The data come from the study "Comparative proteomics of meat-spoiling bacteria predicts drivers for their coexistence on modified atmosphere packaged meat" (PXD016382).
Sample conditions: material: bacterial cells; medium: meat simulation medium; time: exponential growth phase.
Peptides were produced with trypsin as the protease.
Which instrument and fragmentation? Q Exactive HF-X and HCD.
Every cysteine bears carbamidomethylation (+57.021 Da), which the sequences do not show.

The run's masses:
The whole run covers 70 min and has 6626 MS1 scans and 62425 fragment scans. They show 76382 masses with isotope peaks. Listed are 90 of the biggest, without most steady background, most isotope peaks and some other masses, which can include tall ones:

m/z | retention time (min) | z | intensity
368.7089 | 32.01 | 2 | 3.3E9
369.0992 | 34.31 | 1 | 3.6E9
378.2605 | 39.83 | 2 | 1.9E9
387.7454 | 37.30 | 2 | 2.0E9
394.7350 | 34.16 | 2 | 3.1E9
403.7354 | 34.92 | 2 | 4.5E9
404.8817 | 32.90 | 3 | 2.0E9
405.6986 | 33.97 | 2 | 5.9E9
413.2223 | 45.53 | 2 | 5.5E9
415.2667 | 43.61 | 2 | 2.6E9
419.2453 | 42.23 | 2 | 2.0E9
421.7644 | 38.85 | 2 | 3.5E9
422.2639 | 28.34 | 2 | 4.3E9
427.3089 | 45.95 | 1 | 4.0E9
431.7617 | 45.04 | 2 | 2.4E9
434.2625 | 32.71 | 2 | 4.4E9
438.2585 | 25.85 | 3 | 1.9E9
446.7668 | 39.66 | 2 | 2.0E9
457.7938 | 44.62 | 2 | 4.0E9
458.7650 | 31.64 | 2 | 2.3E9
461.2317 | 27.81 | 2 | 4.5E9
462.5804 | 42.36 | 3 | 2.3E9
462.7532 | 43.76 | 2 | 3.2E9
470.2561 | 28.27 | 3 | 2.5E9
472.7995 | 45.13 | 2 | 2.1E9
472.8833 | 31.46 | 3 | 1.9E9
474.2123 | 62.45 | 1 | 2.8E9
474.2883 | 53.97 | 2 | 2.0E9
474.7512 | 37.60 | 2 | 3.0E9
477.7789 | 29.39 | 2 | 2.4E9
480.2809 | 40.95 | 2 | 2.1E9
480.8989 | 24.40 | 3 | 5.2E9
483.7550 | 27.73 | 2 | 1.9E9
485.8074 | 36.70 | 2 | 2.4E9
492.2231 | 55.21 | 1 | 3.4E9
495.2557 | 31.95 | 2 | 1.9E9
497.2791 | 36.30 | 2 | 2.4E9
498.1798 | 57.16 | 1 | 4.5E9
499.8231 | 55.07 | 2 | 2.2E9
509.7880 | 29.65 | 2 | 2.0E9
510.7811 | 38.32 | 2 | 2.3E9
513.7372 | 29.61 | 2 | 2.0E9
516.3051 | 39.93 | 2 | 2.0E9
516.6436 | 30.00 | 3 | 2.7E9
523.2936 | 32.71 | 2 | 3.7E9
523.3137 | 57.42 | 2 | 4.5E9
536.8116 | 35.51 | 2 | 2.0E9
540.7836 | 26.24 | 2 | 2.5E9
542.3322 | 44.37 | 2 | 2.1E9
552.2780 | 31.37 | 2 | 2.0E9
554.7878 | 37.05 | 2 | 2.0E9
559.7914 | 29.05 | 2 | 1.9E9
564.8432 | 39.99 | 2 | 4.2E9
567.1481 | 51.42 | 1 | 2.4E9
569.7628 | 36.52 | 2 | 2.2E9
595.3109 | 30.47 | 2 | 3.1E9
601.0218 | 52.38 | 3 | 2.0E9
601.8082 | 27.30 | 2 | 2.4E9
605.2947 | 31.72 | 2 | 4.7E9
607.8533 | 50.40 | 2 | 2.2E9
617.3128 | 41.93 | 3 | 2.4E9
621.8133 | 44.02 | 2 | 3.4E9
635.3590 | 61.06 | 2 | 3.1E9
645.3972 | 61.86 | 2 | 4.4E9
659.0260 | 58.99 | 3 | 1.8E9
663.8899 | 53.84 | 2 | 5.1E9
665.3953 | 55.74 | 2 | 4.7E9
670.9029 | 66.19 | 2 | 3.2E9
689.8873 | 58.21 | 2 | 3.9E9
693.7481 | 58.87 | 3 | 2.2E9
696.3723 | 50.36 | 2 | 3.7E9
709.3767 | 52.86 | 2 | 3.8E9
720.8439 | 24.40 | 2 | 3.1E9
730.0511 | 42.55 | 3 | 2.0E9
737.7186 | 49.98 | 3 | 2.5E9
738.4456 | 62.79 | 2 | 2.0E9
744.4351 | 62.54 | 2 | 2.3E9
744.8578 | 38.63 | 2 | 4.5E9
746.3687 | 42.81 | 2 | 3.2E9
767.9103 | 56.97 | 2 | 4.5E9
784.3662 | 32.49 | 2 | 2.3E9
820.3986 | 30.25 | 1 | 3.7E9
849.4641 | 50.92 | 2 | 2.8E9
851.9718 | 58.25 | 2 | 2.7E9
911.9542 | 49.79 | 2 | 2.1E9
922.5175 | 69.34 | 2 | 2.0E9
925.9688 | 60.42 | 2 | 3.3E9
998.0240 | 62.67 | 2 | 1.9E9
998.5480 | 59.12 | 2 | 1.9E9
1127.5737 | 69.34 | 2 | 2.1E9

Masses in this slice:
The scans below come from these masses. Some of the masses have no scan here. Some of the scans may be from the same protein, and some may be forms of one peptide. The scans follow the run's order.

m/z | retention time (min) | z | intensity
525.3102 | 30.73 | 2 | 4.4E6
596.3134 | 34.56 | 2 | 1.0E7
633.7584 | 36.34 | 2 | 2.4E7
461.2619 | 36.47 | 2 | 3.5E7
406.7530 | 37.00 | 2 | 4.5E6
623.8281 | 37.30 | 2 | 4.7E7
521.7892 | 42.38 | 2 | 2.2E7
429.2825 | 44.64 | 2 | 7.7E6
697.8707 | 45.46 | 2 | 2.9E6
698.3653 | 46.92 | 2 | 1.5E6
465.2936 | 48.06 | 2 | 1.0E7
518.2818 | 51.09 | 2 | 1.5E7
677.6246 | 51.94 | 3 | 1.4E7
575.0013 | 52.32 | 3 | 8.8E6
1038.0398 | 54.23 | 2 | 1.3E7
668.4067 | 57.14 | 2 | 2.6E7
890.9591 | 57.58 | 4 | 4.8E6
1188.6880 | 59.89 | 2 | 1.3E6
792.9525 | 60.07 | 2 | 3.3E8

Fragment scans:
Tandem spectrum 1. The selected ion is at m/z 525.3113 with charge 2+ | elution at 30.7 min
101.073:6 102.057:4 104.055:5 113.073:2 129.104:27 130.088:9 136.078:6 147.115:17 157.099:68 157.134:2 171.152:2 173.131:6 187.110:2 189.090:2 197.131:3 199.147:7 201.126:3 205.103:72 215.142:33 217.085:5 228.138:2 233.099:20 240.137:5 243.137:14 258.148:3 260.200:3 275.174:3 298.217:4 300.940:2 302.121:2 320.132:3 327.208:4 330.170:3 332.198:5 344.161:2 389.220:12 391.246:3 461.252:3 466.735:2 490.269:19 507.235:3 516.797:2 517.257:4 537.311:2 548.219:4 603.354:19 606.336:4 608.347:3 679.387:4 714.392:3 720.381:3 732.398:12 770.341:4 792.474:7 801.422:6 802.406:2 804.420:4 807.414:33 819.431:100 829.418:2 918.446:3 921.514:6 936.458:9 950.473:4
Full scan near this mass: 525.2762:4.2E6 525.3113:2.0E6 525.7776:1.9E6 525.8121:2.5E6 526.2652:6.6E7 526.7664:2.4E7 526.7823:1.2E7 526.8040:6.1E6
Proposed sequence: KELAAAGYVK
Probability correct: 90%
Could also be: n/a
What each peak is:
102.057 → imm E
129.104 → y1-H2O
130.088 → y1-NH3
136.078 → imm Y
147.115 → y1
240.137 → b2-H2O
258.148 → b2
516.797 → precursor-NH3 2+
537.311 → y5
608.347 → y6
679.387 → y7
792.474 → y8
921.514 → y9
Likely interfering peptide: TMSELTGGQK/2 at m/z 526.26, with b2 233.099, y2 275.174, b3 320.132, y3 332.198, y4 389.220, y5 490.269, y6 603.354, y7 732.398, y8 819.431, y9 950.473

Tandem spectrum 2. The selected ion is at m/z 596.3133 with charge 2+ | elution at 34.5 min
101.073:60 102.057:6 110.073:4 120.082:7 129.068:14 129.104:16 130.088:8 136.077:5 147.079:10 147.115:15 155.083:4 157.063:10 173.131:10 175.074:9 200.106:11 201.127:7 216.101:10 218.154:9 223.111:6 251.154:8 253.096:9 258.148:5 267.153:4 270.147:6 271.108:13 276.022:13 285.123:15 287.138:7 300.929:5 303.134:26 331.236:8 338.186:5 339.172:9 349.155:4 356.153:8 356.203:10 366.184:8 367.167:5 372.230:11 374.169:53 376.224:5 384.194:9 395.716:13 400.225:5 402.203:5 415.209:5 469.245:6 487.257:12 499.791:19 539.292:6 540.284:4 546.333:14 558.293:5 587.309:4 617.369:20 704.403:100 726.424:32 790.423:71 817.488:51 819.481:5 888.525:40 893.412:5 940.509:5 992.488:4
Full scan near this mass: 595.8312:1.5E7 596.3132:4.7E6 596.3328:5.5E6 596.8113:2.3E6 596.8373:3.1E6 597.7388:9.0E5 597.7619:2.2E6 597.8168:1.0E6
Proposed sequence: GGSSLPGM[+15.9949]ITQK
Probability correct: 90%
Could also be: n/a
What each peak is:
101.073 → imm Q
129.104 → y1-H2O
130.088 → y1-NH3
147.115 → y1
258.148 → y2-NH3
271.108 → b4-H2O
338.186 → y6-H2O 2+
376.224 → y3
384.194 → b5-H2O
395.716 → y7 2+
402.203 → b5
487.257 → y9-NH3 2+
539.292 → y10 2+
587.309 → precursor-H2O 2+
726.424 → y7-CH4SO
790.423 → y7
Likely interfering peptide: SSQAISASQLAK/2 at m/z 595.83, with b2 175.074, y2 218.154, b3 303.134, y3 331.236, b4 374.169, y5 546.333, y6 617.369, y7 704.403, y8 817.488, y9 888.525

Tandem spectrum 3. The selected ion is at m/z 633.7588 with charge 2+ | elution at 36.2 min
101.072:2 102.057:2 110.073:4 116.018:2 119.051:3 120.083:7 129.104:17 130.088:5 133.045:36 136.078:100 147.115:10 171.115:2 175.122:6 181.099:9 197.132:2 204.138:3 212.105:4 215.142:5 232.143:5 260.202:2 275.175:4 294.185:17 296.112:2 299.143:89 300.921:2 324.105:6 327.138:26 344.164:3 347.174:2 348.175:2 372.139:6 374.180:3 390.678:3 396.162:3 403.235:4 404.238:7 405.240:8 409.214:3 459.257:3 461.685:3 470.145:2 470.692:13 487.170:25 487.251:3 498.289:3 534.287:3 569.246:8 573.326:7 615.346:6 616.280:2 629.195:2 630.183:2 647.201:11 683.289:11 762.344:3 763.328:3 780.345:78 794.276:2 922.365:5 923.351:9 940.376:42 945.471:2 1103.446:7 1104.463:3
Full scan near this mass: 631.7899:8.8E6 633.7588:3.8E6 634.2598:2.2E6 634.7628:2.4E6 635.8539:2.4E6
Proposed sequence: YYCPNCDFK
Probability correct: 99%
Could also be: n/a
What each peak is:
120.083 → imm F
129.104 → y1-H2O
130.088 → y1-NH3
133.045 → imm C(cam)
136.078 → imm Y
147.115 → y1
212.105 → internal-PN
294.185 → y2
296.112 → internal-YC-CO
299.143 → a2
324.105 → internal-YC
327.138 → b2
372.139 → internal-CPN
390.678 → y6 2+
409.214 → y3
461.685 → y7-H2O 2+
470.692 → y7 2+
487.170 → b3
569.246 → y4
683.289 → y5
780.345 → y6
922.365 → y7-H2O
923.351 → y7-NH3
940.376 → y7
1103.446 → y8

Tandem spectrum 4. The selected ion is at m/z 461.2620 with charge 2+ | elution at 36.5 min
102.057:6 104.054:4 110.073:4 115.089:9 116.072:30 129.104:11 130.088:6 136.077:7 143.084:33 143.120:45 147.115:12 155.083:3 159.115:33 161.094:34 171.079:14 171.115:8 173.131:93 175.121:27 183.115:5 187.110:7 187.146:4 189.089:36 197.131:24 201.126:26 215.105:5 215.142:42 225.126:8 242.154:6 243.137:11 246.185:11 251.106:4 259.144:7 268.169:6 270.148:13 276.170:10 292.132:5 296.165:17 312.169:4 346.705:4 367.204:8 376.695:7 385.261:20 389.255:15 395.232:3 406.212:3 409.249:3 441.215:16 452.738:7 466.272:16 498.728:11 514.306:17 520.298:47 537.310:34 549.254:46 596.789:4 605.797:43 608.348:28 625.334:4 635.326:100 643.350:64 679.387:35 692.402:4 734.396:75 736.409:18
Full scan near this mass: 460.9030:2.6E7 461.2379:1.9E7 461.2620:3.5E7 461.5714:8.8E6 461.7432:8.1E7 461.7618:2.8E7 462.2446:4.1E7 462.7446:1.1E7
Against scan 1, this peptide measures about 128.10 Da lighter. The peaks in common include scan 1's y1, y5, y6 and y7.
Proposed sequence: ELAAAGYVK
Probability correct: 99%
Could also be: n/a
What each peak is:
102.057 → a1
129.104 → y1-H2O
130.088 → y1-NH3
136.077 → imm Y
147.115 → y1
215.142 → a2
225.126 → b2-H2O
243.137 → b2
246.185 → y2
296.165 → b3-H2O
367.204 → b4-H2O
409.249 → y3
466.272 → y4
537.310 → y5
608.348 → y6
679.387 → y7

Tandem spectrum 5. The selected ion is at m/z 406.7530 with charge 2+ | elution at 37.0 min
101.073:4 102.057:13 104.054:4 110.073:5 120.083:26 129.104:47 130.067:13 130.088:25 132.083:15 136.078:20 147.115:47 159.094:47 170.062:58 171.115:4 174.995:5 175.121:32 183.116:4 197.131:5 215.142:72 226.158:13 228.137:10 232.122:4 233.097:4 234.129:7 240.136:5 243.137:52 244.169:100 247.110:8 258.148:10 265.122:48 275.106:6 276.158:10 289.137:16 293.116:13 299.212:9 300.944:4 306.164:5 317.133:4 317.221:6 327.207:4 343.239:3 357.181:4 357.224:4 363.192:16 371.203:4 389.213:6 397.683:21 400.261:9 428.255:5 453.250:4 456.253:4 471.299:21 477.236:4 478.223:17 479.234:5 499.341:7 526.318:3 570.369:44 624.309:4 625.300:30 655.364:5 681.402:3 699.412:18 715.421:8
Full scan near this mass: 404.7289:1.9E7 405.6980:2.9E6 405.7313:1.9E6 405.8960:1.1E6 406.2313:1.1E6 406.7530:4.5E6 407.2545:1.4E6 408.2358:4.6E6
Proposed sequence: LEVAGVPK
Probability correct: 99%
Could also be: n/a
What each peak is:
102.057 → imm E
129.104 → y1-H2O
130.088 → y1-NH3
147.115 → y1
215.142 → a2
226.158 → y2-H2O
228.137 → internal-VAG
243.137 → b2
244.169 → y2
327.207 → internal-VAGV
343.239 → y3
357.181 → internal-EVAG
400.261 → y4
471.299 → y5
570.369 → y6
681.402 → y7-H2O
699.412 → y7

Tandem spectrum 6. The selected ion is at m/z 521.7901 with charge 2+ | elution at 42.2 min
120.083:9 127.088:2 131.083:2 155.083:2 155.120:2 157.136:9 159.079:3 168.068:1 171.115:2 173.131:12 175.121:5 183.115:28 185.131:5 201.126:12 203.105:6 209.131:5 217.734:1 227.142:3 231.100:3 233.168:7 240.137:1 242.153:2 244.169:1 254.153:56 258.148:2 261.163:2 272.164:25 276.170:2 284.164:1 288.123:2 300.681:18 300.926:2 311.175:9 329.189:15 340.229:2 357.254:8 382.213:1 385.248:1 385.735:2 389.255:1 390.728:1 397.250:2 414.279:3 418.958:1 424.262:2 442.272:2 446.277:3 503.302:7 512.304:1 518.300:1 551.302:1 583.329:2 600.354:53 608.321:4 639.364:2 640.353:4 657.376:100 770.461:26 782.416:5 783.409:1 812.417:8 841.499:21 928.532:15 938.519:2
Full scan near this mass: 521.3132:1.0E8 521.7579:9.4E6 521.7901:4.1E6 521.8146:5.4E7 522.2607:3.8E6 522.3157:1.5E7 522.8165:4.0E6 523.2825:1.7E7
Proposed sequence: FITYSNLGK
Probability correct: 80%
Could also be: n/a
What each peak is:
120.083 → imm F
233.168 → a2
261.163 → b2
518.300 → y5
782.416 → y7

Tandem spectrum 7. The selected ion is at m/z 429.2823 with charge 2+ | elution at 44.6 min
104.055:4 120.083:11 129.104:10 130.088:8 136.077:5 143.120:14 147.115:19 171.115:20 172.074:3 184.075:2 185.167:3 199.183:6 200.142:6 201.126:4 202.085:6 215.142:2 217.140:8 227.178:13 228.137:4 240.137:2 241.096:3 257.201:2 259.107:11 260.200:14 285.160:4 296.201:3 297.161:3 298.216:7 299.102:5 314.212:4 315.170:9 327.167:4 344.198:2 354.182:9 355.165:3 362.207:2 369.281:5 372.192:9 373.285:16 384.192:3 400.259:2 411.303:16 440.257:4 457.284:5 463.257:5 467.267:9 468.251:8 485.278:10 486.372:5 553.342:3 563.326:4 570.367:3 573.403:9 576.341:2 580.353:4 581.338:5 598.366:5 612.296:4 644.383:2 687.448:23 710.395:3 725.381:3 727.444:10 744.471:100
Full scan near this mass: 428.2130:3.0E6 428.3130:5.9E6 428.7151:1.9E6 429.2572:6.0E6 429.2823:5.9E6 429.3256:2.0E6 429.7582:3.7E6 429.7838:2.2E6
Proposed sequence: EKNIIIK
Probability correct: 40%
Could also be: [+42.0106]-KNSILIK 10%
What each peak is (first sequence):
129.104 → y1-H2O
130.088 → y1-NH3
147.115 → y1
240.137 → b2-H2O
260.200 → y2
344.198 → a3
354.182 → b3-H2O
355.165 → b3-NH3
372.192 → b3
373.285 → y3
457.284 → a4
467.267 → b4-H2O
468.251 → b4-NH3
485.278 → b4
486.372 → y4
570.367 → a5
580.353 → b5-H2O
581.338 → b5-NH3
598.366 → b5

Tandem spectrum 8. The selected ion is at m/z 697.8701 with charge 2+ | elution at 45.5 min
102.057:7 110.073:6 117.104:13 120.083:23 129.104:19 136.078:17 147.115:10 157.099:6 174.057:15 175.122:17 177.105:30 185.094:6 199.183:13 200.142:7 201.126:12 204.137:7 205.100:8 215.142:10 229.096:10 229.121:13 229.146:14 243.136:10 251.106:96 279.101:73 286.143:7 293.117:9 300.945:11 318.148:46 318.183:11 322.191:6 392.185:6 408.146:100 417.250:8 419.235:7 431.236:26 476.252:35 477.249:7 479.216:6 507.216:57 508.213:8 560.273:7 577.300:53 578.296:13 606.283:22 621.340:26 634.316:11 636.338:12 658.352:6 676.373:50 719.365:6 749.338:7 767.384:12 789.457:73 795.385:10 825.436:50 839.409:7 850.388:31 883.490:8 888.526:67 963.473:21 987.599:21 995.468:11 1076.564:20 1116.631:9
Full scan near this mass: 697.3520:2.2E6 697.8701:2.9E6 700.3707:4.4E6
Proposed sequence: DYEVVIVTGTNGK
Probability correct: 99%
Could also be: n/a
What each peak is:
102.057 → imm E
129.104 → y1-H2O
136.078 → imm Y
147.115 → y1
201.126 → internal-VT
204.137 → y2
229.121 → internal-EV
251.106 → a2
279.101 → b2
293.117 → internal-YE
318.183 → y3
392.185 → internal-YEV
408.146 → b3
419.235 → y4
476.252 → y5
507.216 → b4
560.273 → y6-NH3
577.300 → y6
606.283 → b5
658.352 → y7-H2O
676.373 → y7
719.365 → b6
789.457 → y8
888.526 → y9
987.599 → y10
1116.631 → y11

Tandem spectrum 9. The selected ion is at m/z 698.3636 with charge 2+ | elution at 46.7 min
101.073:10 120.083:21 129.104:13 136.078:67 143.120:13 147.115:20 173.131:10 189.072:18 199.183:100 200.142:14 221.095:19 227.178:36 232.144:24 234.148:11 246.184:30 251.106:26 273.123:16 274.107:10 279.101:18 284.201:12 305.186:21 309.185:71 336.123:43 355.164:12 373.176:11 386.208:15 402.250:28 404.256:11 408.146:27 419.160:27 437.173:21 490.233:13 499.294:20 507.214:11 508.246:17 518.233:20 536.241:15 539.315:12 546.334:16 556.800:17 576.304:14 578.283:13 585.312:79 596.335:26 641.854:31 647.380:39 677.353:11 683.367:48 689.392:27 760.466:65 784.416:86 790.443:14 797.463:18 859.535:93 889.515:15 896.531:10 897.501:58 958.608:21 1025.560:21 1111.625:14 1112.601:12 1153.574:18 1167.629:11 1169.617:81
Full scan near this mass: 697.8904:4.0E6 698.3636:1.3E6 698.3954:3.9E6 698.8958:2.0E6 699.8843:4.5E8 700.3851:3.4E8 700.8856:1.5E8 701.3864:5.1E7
Compared with scan 8, the neutral mass is about 0.99 Da heavier. The peaks in common include that scan's b2, b3, b4 and y1. Shifted by that mass: scan 8's y6 to 578.283, y7 to 677.353, y8 to 790.443, y9 to 889.515.
Proposed sequence: DYEVVIVTGTN[+0.9840]GK
Probability correct: 70%
Could also be: n/a
What each peak is:
129.104 → y1-H2O
136.078 → imm Y
147.115 → y1
251.106 → a2
279.101 → b2
408.146 → b3
507.214 → b4
578.283 → y6
677.353 → y7
790.443 → y8
889.515 → y9

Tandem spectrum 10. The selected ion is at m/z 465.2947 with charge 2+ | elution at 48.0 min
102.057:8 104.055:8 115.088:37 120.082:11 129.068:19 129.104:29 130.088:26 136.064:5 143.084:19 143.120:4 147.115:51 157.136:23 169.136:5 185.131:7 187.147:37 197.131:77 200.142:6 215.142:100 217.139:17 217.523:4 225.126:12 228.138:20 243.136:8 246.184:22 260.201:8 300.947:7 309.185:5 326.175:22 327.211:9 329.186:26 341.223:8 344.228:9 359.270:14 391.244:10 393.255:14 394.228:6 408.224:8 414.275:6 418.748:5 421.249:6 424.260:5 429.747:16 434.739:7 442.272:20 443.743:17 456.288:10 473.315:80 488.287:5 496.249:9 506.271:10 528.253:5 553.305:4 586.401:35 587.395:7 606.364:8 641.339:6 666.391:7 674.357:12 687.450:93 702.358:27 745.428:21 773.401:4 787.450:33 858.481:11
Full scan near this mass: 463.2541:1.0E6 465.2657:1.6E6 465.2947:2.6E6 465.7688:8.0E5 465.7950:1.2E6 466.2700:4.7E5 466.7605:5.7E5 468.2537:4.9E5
Proposed sequence: EITINLVK
Probability correct: 99%
Could also be: n/a
What each peak is:
102.057 → a1
129.104 → y1-H2O
130.088 → y1-NH3
147.115 → y1
200.142 → internal-IN-CO
215.142 → a2
225.126 → b2-H2O
228.138 → internal-IN
243.136 → b2
246.184 → y2
326.175 → b3-H2O
329.186 → internal-TIN
341.223 → internal-INL
344.228 → y6 2+
359.270 → y3
442.272 → internal-ITIN
456.288 → precursor-H2O 2+
473.315 → y4
553.305 → b5-H2O
586.401 → y5
666.391 → b6-H2O
687.450 → y6

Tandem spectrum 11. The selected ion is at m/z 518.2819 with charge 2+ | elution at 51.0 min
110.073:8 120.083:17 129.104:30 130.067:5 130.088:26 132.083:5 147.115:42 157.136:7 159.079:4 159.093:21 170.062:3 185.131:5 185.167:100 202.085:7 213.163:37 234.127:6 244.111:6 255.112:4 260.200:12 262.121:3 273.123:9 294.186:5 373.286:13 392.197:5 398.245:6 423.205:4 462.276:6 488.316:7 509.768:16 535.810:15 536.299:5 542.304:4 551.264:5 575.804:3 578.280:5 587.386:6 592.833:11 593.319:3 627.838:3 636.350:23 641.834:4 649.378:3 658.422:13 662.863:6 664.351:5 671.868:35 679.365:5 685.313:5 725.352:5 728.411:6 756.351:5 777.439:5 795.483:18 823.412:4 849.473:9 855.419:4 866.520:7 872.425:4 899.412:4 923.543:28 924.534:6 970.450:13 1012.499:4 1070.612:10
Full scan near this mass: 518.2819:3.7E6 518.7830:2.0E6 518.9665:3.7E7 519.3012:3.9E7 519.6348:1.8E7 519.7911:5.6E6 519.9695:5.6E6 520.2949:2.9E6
Proposed sequence: WGLHTFFK
Probability correct: 99%
Could also be: n/a
What each peak is:
110.073 → imm H
120.083 → imm F
129.104 → y1-H2O
130.088 → y1-NH3
147.115 → y1
159.093 → imm W
244.111 → b2
294.186 → y2
509.768 → precursor-NH3 2+
542.304 → y4
679.365 → y5
849.473 → y7

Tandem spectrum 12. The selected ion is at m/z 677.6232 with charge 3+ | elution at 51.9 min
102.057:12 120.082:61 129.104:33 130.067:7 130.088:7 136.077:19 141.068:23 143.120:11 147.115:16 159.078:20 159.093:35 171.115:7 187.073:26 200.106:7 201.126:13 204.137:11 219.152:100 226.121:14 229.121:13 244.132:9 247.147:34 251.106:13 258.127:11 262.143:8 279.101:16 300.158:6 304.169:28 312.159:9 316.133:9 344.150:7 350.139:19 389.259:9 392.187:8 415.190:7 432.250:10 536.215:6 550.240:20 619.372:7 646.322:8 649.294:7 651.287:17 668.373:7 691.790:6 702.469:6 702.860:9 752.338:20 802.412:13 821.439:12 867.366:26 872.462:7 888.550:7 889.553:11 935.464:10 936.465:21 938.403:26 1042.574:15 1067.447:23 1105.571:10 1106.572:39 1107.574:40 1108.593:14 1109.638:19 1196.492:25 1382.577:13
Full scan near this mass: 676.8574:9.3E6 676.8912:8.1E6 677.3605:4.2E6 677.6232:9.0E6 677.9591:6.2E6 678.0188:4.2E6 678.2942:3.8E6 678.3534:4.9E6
Proposed sequence: unassigned

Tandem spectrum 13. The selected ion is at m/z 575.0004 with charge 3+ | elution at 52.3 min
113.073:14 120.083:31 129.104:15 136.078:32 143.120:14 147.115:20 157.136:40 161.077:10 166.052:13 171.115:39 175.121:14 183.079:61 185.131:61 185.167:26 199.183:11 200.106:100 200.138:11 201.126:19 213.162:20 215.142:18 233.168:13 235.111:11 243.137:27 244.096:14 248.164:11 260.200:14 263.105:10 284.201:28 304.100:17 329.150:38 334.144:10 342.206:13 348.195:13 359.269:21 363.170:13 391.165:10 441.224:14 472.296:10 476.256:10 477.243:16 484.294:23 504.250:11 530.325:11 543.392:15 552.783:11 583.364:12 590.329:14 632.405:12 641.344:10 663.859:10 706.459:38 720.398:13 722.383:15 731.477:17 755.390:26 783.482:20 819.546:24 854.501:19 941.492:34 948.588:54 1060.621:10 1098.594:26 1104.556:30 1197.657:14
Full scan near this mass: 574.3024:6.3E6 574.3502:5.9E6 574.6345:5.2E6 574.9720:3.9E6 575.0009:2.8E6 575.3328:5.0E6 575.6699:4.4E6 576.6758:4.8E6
Proposed sequence: IAVLEVDEASLVHVTK
Probability correct: 99%
Could also be: n/a
What each peak is:
129.104 → y1-H2O
147.115 → y1
157.136 → a2
185.131 → b2
248.164 → y2
284.201 → b3
342.206 → internal-VLE
484.294 → y4
583.364 → y5
590.329 → y11-H2O 2+
663.859 → y12 2+
720.398 → y13 2+
783.482 → y7
1098.594 → y10
1197.657 → y11
Likely interfering peptide: IGADFLYSVNSLHER/3 at m/z 574.30, with b2 171.115, y1 175.121, y3 441.224, b5 504.250, y5 641.344, y6 755.390, y8 941.492, y9 1104.556

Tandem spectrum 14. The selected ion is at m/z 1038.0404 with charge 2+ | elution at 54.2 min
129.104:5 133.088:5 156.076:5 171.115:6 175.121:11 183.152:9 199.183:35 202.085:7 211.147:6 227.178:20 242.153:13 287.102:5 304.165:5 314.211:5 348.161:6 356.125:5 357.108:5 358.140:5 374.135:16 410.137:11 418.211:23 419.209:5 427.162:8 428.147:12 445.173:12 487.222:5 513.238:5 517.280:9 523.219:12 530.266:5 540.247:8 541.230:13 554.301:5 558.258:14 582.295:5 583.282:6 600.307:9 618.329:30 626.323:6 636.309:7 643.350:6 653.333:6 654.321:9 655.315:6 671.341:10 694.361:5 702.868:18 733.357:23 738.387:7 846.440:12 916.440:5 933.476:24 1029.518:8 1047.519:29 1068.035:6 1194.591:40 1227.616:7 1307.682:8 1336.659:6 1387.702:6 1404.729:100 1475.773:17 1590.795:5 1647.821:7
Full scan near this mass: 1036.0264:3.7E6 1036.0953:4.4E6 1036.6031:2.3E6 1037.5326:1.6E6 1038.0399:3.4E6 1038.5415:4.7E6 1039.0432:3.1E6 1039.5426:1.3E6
Proposed sequence: IISNGDAPIFNSLDTVNER
Probability correct: 99%
Could also be: n/a
What each peak is:
175.121 → y1
183.152 → internal-PI-CO
199.183 → a2
202.085 → internal-SN
211.147 → internal-PI
227.178 → b2
287.102 → internal-NGD
304.165 → y2
314.211 → b3
358.140 → internal-NGDA
374.135 → internal-SNGD
418.211 → y3
517.280 → y4
582.295 → b6-H2O
583.282 → b6-NH3
600.307 → b6
618.329 → y5
643.350 → a7
653.333 → b7-H2O
654.321 → b7-NH3
671.341 → b7
694.361 → y12-NH3 2+
702.868 → y12 2+
733.357 → y6
738.387 → y13 2+
846.440 → y7
933.476 → y8
1029.518 → precursor-NH3 2+
1047.519 → y9
1194.591 → y10
1307.682 → y11
1387.702 → y12-NH3
1404.729 → y12
1475.773 → y13
1590.795 → y14
1647.821 → y15

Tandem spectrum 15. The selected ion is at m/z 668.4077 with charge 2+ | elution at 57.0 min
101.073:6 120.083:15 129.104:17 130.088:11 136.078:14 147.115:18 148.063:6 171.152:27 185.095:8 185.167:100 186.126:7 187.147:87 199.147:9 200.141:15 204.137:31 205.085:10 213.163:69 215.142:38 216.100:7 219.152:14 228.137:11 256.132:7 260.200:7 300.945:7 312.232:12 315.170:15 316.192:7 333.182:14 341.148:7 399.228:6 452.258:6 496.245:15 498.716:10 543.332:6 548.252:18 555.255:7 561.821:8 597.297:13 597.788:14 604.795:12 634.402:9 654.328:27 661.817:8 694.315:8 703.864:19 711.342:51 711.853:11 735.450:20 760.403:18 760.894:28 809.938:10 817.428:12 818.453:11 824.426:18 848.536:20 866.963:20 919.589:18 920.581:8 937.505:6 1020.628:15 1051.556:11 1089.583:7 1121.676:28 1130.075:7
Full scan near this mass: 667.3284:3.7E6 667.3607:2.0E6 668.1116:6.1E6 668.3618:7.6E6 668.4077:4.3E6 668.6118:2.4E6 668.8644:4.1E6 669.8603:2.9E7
Proposed sequence: TLTTALTFQVLK
Probability correct: 99%
Could also be: n/a
What each peak is:
101.073 → imm Q
120.083 → imm F
129.104 → y1-H2O
130.088 → y1-NH3
147.115 → y1
187.147 → a2
215.142 → b2
260.200 → y2
316.192 → b3
399.228 → b4-H2O
634.402 → y5
735.450 → y6
848.536 → y7
1020.628 → y9
1121.676 → y10

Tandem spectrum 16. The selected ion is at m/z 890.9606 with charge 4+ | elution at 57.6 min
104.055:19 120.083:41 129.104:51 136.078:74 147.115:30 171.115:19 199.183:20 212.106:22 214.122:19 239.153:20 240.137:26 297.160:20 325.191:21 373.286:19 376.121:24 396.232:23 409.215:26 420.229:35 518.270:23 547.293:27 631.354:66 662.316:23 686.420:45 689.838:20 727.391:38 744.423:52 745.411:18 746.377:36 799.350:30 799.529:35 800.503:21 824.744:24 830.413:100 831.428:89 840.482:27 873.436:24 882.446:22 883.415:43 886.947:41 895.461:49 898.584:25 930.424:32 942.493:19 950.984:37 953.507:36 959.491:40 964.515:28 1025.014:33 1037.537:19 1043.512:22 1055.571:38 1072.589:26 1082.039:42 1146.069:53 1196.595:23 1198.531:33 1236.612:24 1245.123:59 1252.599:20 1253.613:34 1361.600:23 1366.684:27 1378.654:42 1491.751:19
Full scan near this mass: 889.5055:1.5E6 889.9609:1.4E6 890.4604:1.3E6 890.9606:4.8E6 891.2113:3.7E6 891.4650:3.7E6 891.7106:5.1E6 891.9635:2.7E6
Proposed sequence: QKYPNIITNPTGANMQQGIISTFLMHDSANKK
Probability correct: 90%
Could also be: n/a
What each peak is:
104.055 → imm M
120.083 → imm F
136.078 → imm Y
147.115 → y1
239.153 → b2-H2O
240.137 → b2-NH3
420.229 → b3
689.838 → y12 2+
727.391 → b6-NH3
746.377 → y13 2+
830.413 → y23 3+
831.428 → y15 2+
886.947 → y16-NH3 2+
895.461 → y16 2+
950.984 → y17-NH3 2+
959.491 → y17 2+
1025.014 → y18 2+
1043.512 → y9
1055.571 → b9-NH3
1072.589 → b9
1082.039 → y19 2+
1146.069 → y21 2+
1196.595 → y22 2+
1236.612 → y23-NH3 2+
1245.123 → y23 2+
1378.654 → y12
1491.751 → y13

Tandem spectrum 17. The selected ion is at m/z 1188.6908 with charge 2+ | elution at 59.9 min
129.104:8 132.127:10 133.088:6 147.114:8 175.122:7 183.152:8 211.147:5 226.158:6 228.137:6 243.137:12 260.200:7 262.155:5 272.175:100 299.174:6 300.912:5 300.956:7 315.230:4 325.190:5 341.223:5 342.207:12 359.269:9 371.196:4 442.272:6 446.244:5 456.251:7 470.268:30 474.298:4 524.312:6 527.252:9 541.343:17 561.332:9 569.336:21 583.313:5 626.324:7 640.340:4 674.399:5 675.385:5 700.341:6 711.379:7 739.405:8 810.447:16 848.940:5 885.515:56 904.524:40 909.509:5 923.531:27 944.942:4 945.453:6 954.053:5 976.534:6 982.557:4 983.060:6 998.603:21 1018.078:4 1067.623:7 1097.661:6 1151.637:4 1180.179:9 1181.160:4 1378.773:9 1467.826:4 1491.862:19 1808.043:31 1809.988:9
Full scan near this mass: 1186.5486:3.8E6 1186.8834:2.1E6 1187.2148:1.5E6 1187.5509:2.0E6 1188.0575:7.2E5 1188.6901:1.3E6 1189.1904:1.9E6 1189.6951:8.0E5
Against scan 5, the neutral mass is about 1563.88 Da heavier. The peaks in common include scan 5's b2 and y1. Moved by the same mass: scan 5's y2 to 1808.043 (y16 here).
Proposed sequence: LEVAGVPKDELQVLPNLSDVIK
Probability correct: 99%
Could also be: n/a
What each peak is:
129.104 → y1-H2O
147.114 → y1
183.152 → internal-LP-CO
211.147 → internal-LP
226.158 → internal-PK
228.137 → internal-QV
243.137 → b2
260.200 → y2
325.190 → internal-LPN
341.223 → internal-LQV
342.207 → b3
359.269 → y3
371.196 → internal-ELQ
442.272 → a5
470.268 → b5
474.298 → y4
527.252 → internal-PNLSD
541.343 → a6
561.332 → y5
569.336 → b6
583.313 → internal-PKDEL
626.324 → internal-PNLSDV
711.379 → internal-PKDELQ
885.515 → y8
904.524 → y16 2+
909.509 → b9
954.053 → y17 2+
982.557 → y18 2+
983.060 → y18 2+ 13C
998.603 → y9
1018.078 → y19 2+
1067.623 → y20 2+
1097.661 → y10
1151.637 → b11
1180.179 → precursor-NH3 2+
1378.773 → b13
1491.862 → b14
1808.043 → y16

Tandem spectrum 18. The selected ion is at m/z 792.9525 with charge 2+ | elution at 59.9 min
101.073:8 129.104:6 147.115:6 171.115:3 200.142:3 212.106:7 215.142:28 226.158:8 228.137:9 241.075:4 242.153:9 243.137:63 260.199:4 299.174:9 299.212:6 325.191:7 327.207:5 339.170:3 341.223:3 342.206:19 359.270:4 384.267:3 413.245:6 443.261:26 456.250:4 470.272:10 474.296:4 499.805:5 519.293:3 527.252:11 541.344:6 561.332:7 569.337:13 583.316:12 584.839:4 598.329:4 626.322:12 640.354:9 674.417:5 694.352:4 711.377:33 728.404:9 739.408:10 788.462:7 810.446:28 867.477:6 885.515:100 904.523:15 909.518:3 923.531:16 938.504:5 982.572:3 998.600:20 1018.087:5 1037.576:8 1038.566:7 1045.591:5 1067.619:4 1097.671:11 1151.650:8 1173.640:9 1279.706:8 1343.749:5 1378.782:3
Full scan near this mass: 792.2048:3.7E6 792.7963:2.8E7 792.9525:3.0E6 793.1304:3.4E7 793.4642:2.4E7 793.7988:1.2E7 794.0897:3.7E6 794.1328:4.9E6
Proposed sequence: DELQVLPNLSDVIK selected as M+2
Probability correct: 99%
Could also be: n/a
What each peak is:
101.073 → imm Q
129.104 → y1-H2O
147.115 → y1
260.199 → y2
325.191 → internal-LPN
341.223 → internal-LQV
359.270 → y3
443.261 → y8 2+
474.296 → y4
499.805 → y9 2+
527.252 → internal-PNLSD
561.332 → y5
626.322 → internal-PNLSDV
674.417 → y6
788.462 → y7
885.515 → y8
998.600 → y9
1097.671 → y10

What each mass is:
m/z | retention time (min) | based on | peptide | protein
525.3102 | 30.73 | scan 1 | KELAAAGYVK | murT
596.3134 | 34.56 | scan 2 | GGSSLPGM[+15.9949]ITQK | murT
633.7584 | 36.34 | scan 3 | YYCPNCDFK | murT
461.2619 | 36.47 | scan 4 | ELAAAGYVK | murT
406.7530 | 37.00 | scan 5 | LEVAGVPK | murT
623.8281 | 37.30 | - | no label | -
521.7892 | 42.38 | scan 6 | FITYSNLGK (uncertain) | murT, if the peptide is right
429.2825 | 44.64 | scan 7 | EKNIIIK (only a guess) | -
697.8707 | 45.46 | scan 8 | DYEVVIVTGTNGK | murT
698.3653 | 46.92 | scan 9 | DYEVVIVTGTN[+0.9840]GK (uncertain) | murT, if the peptide is right
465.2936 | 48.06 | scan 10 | EITINLVK | murT
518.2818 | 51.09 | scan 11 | WGLHTFFK | murT
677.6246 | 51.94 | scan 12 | no label | -
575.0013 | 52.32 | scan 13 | IAVLEVDEASLVHVTK | murT
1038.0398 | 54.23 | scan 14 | IISNGDAPIFNSLDTVNER | murT
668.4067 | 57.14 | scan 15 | TLTTALTFQVLK | murT
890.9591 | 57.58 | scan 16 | QKYPNIITNPTGANMQQGIISTFLMHDSANKK | murT
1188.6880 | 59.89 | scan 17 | LEVAGVPKDELQVLPNLSDVIK | murT
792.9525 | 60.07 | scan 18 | DELQVLPNLSDVIK selected as M+2 | murT

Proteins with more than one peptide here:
- Scans 1, 2, 3, 4, 5, 8, 10, 11, 13, 14, 15, 16, 17 and 18: 14 peptides of Lipid II isoglutaminyl synthase (glutamine-hydrolyzing) subunit MurT (murT, A0AAW9K1L7). These scans cover residues 17-36, 48-104, 109-124, 166-184, 228-236, 317-324, 392-413 and 437-446 of its 449 residues. Scans 6 and 9 may belong here too.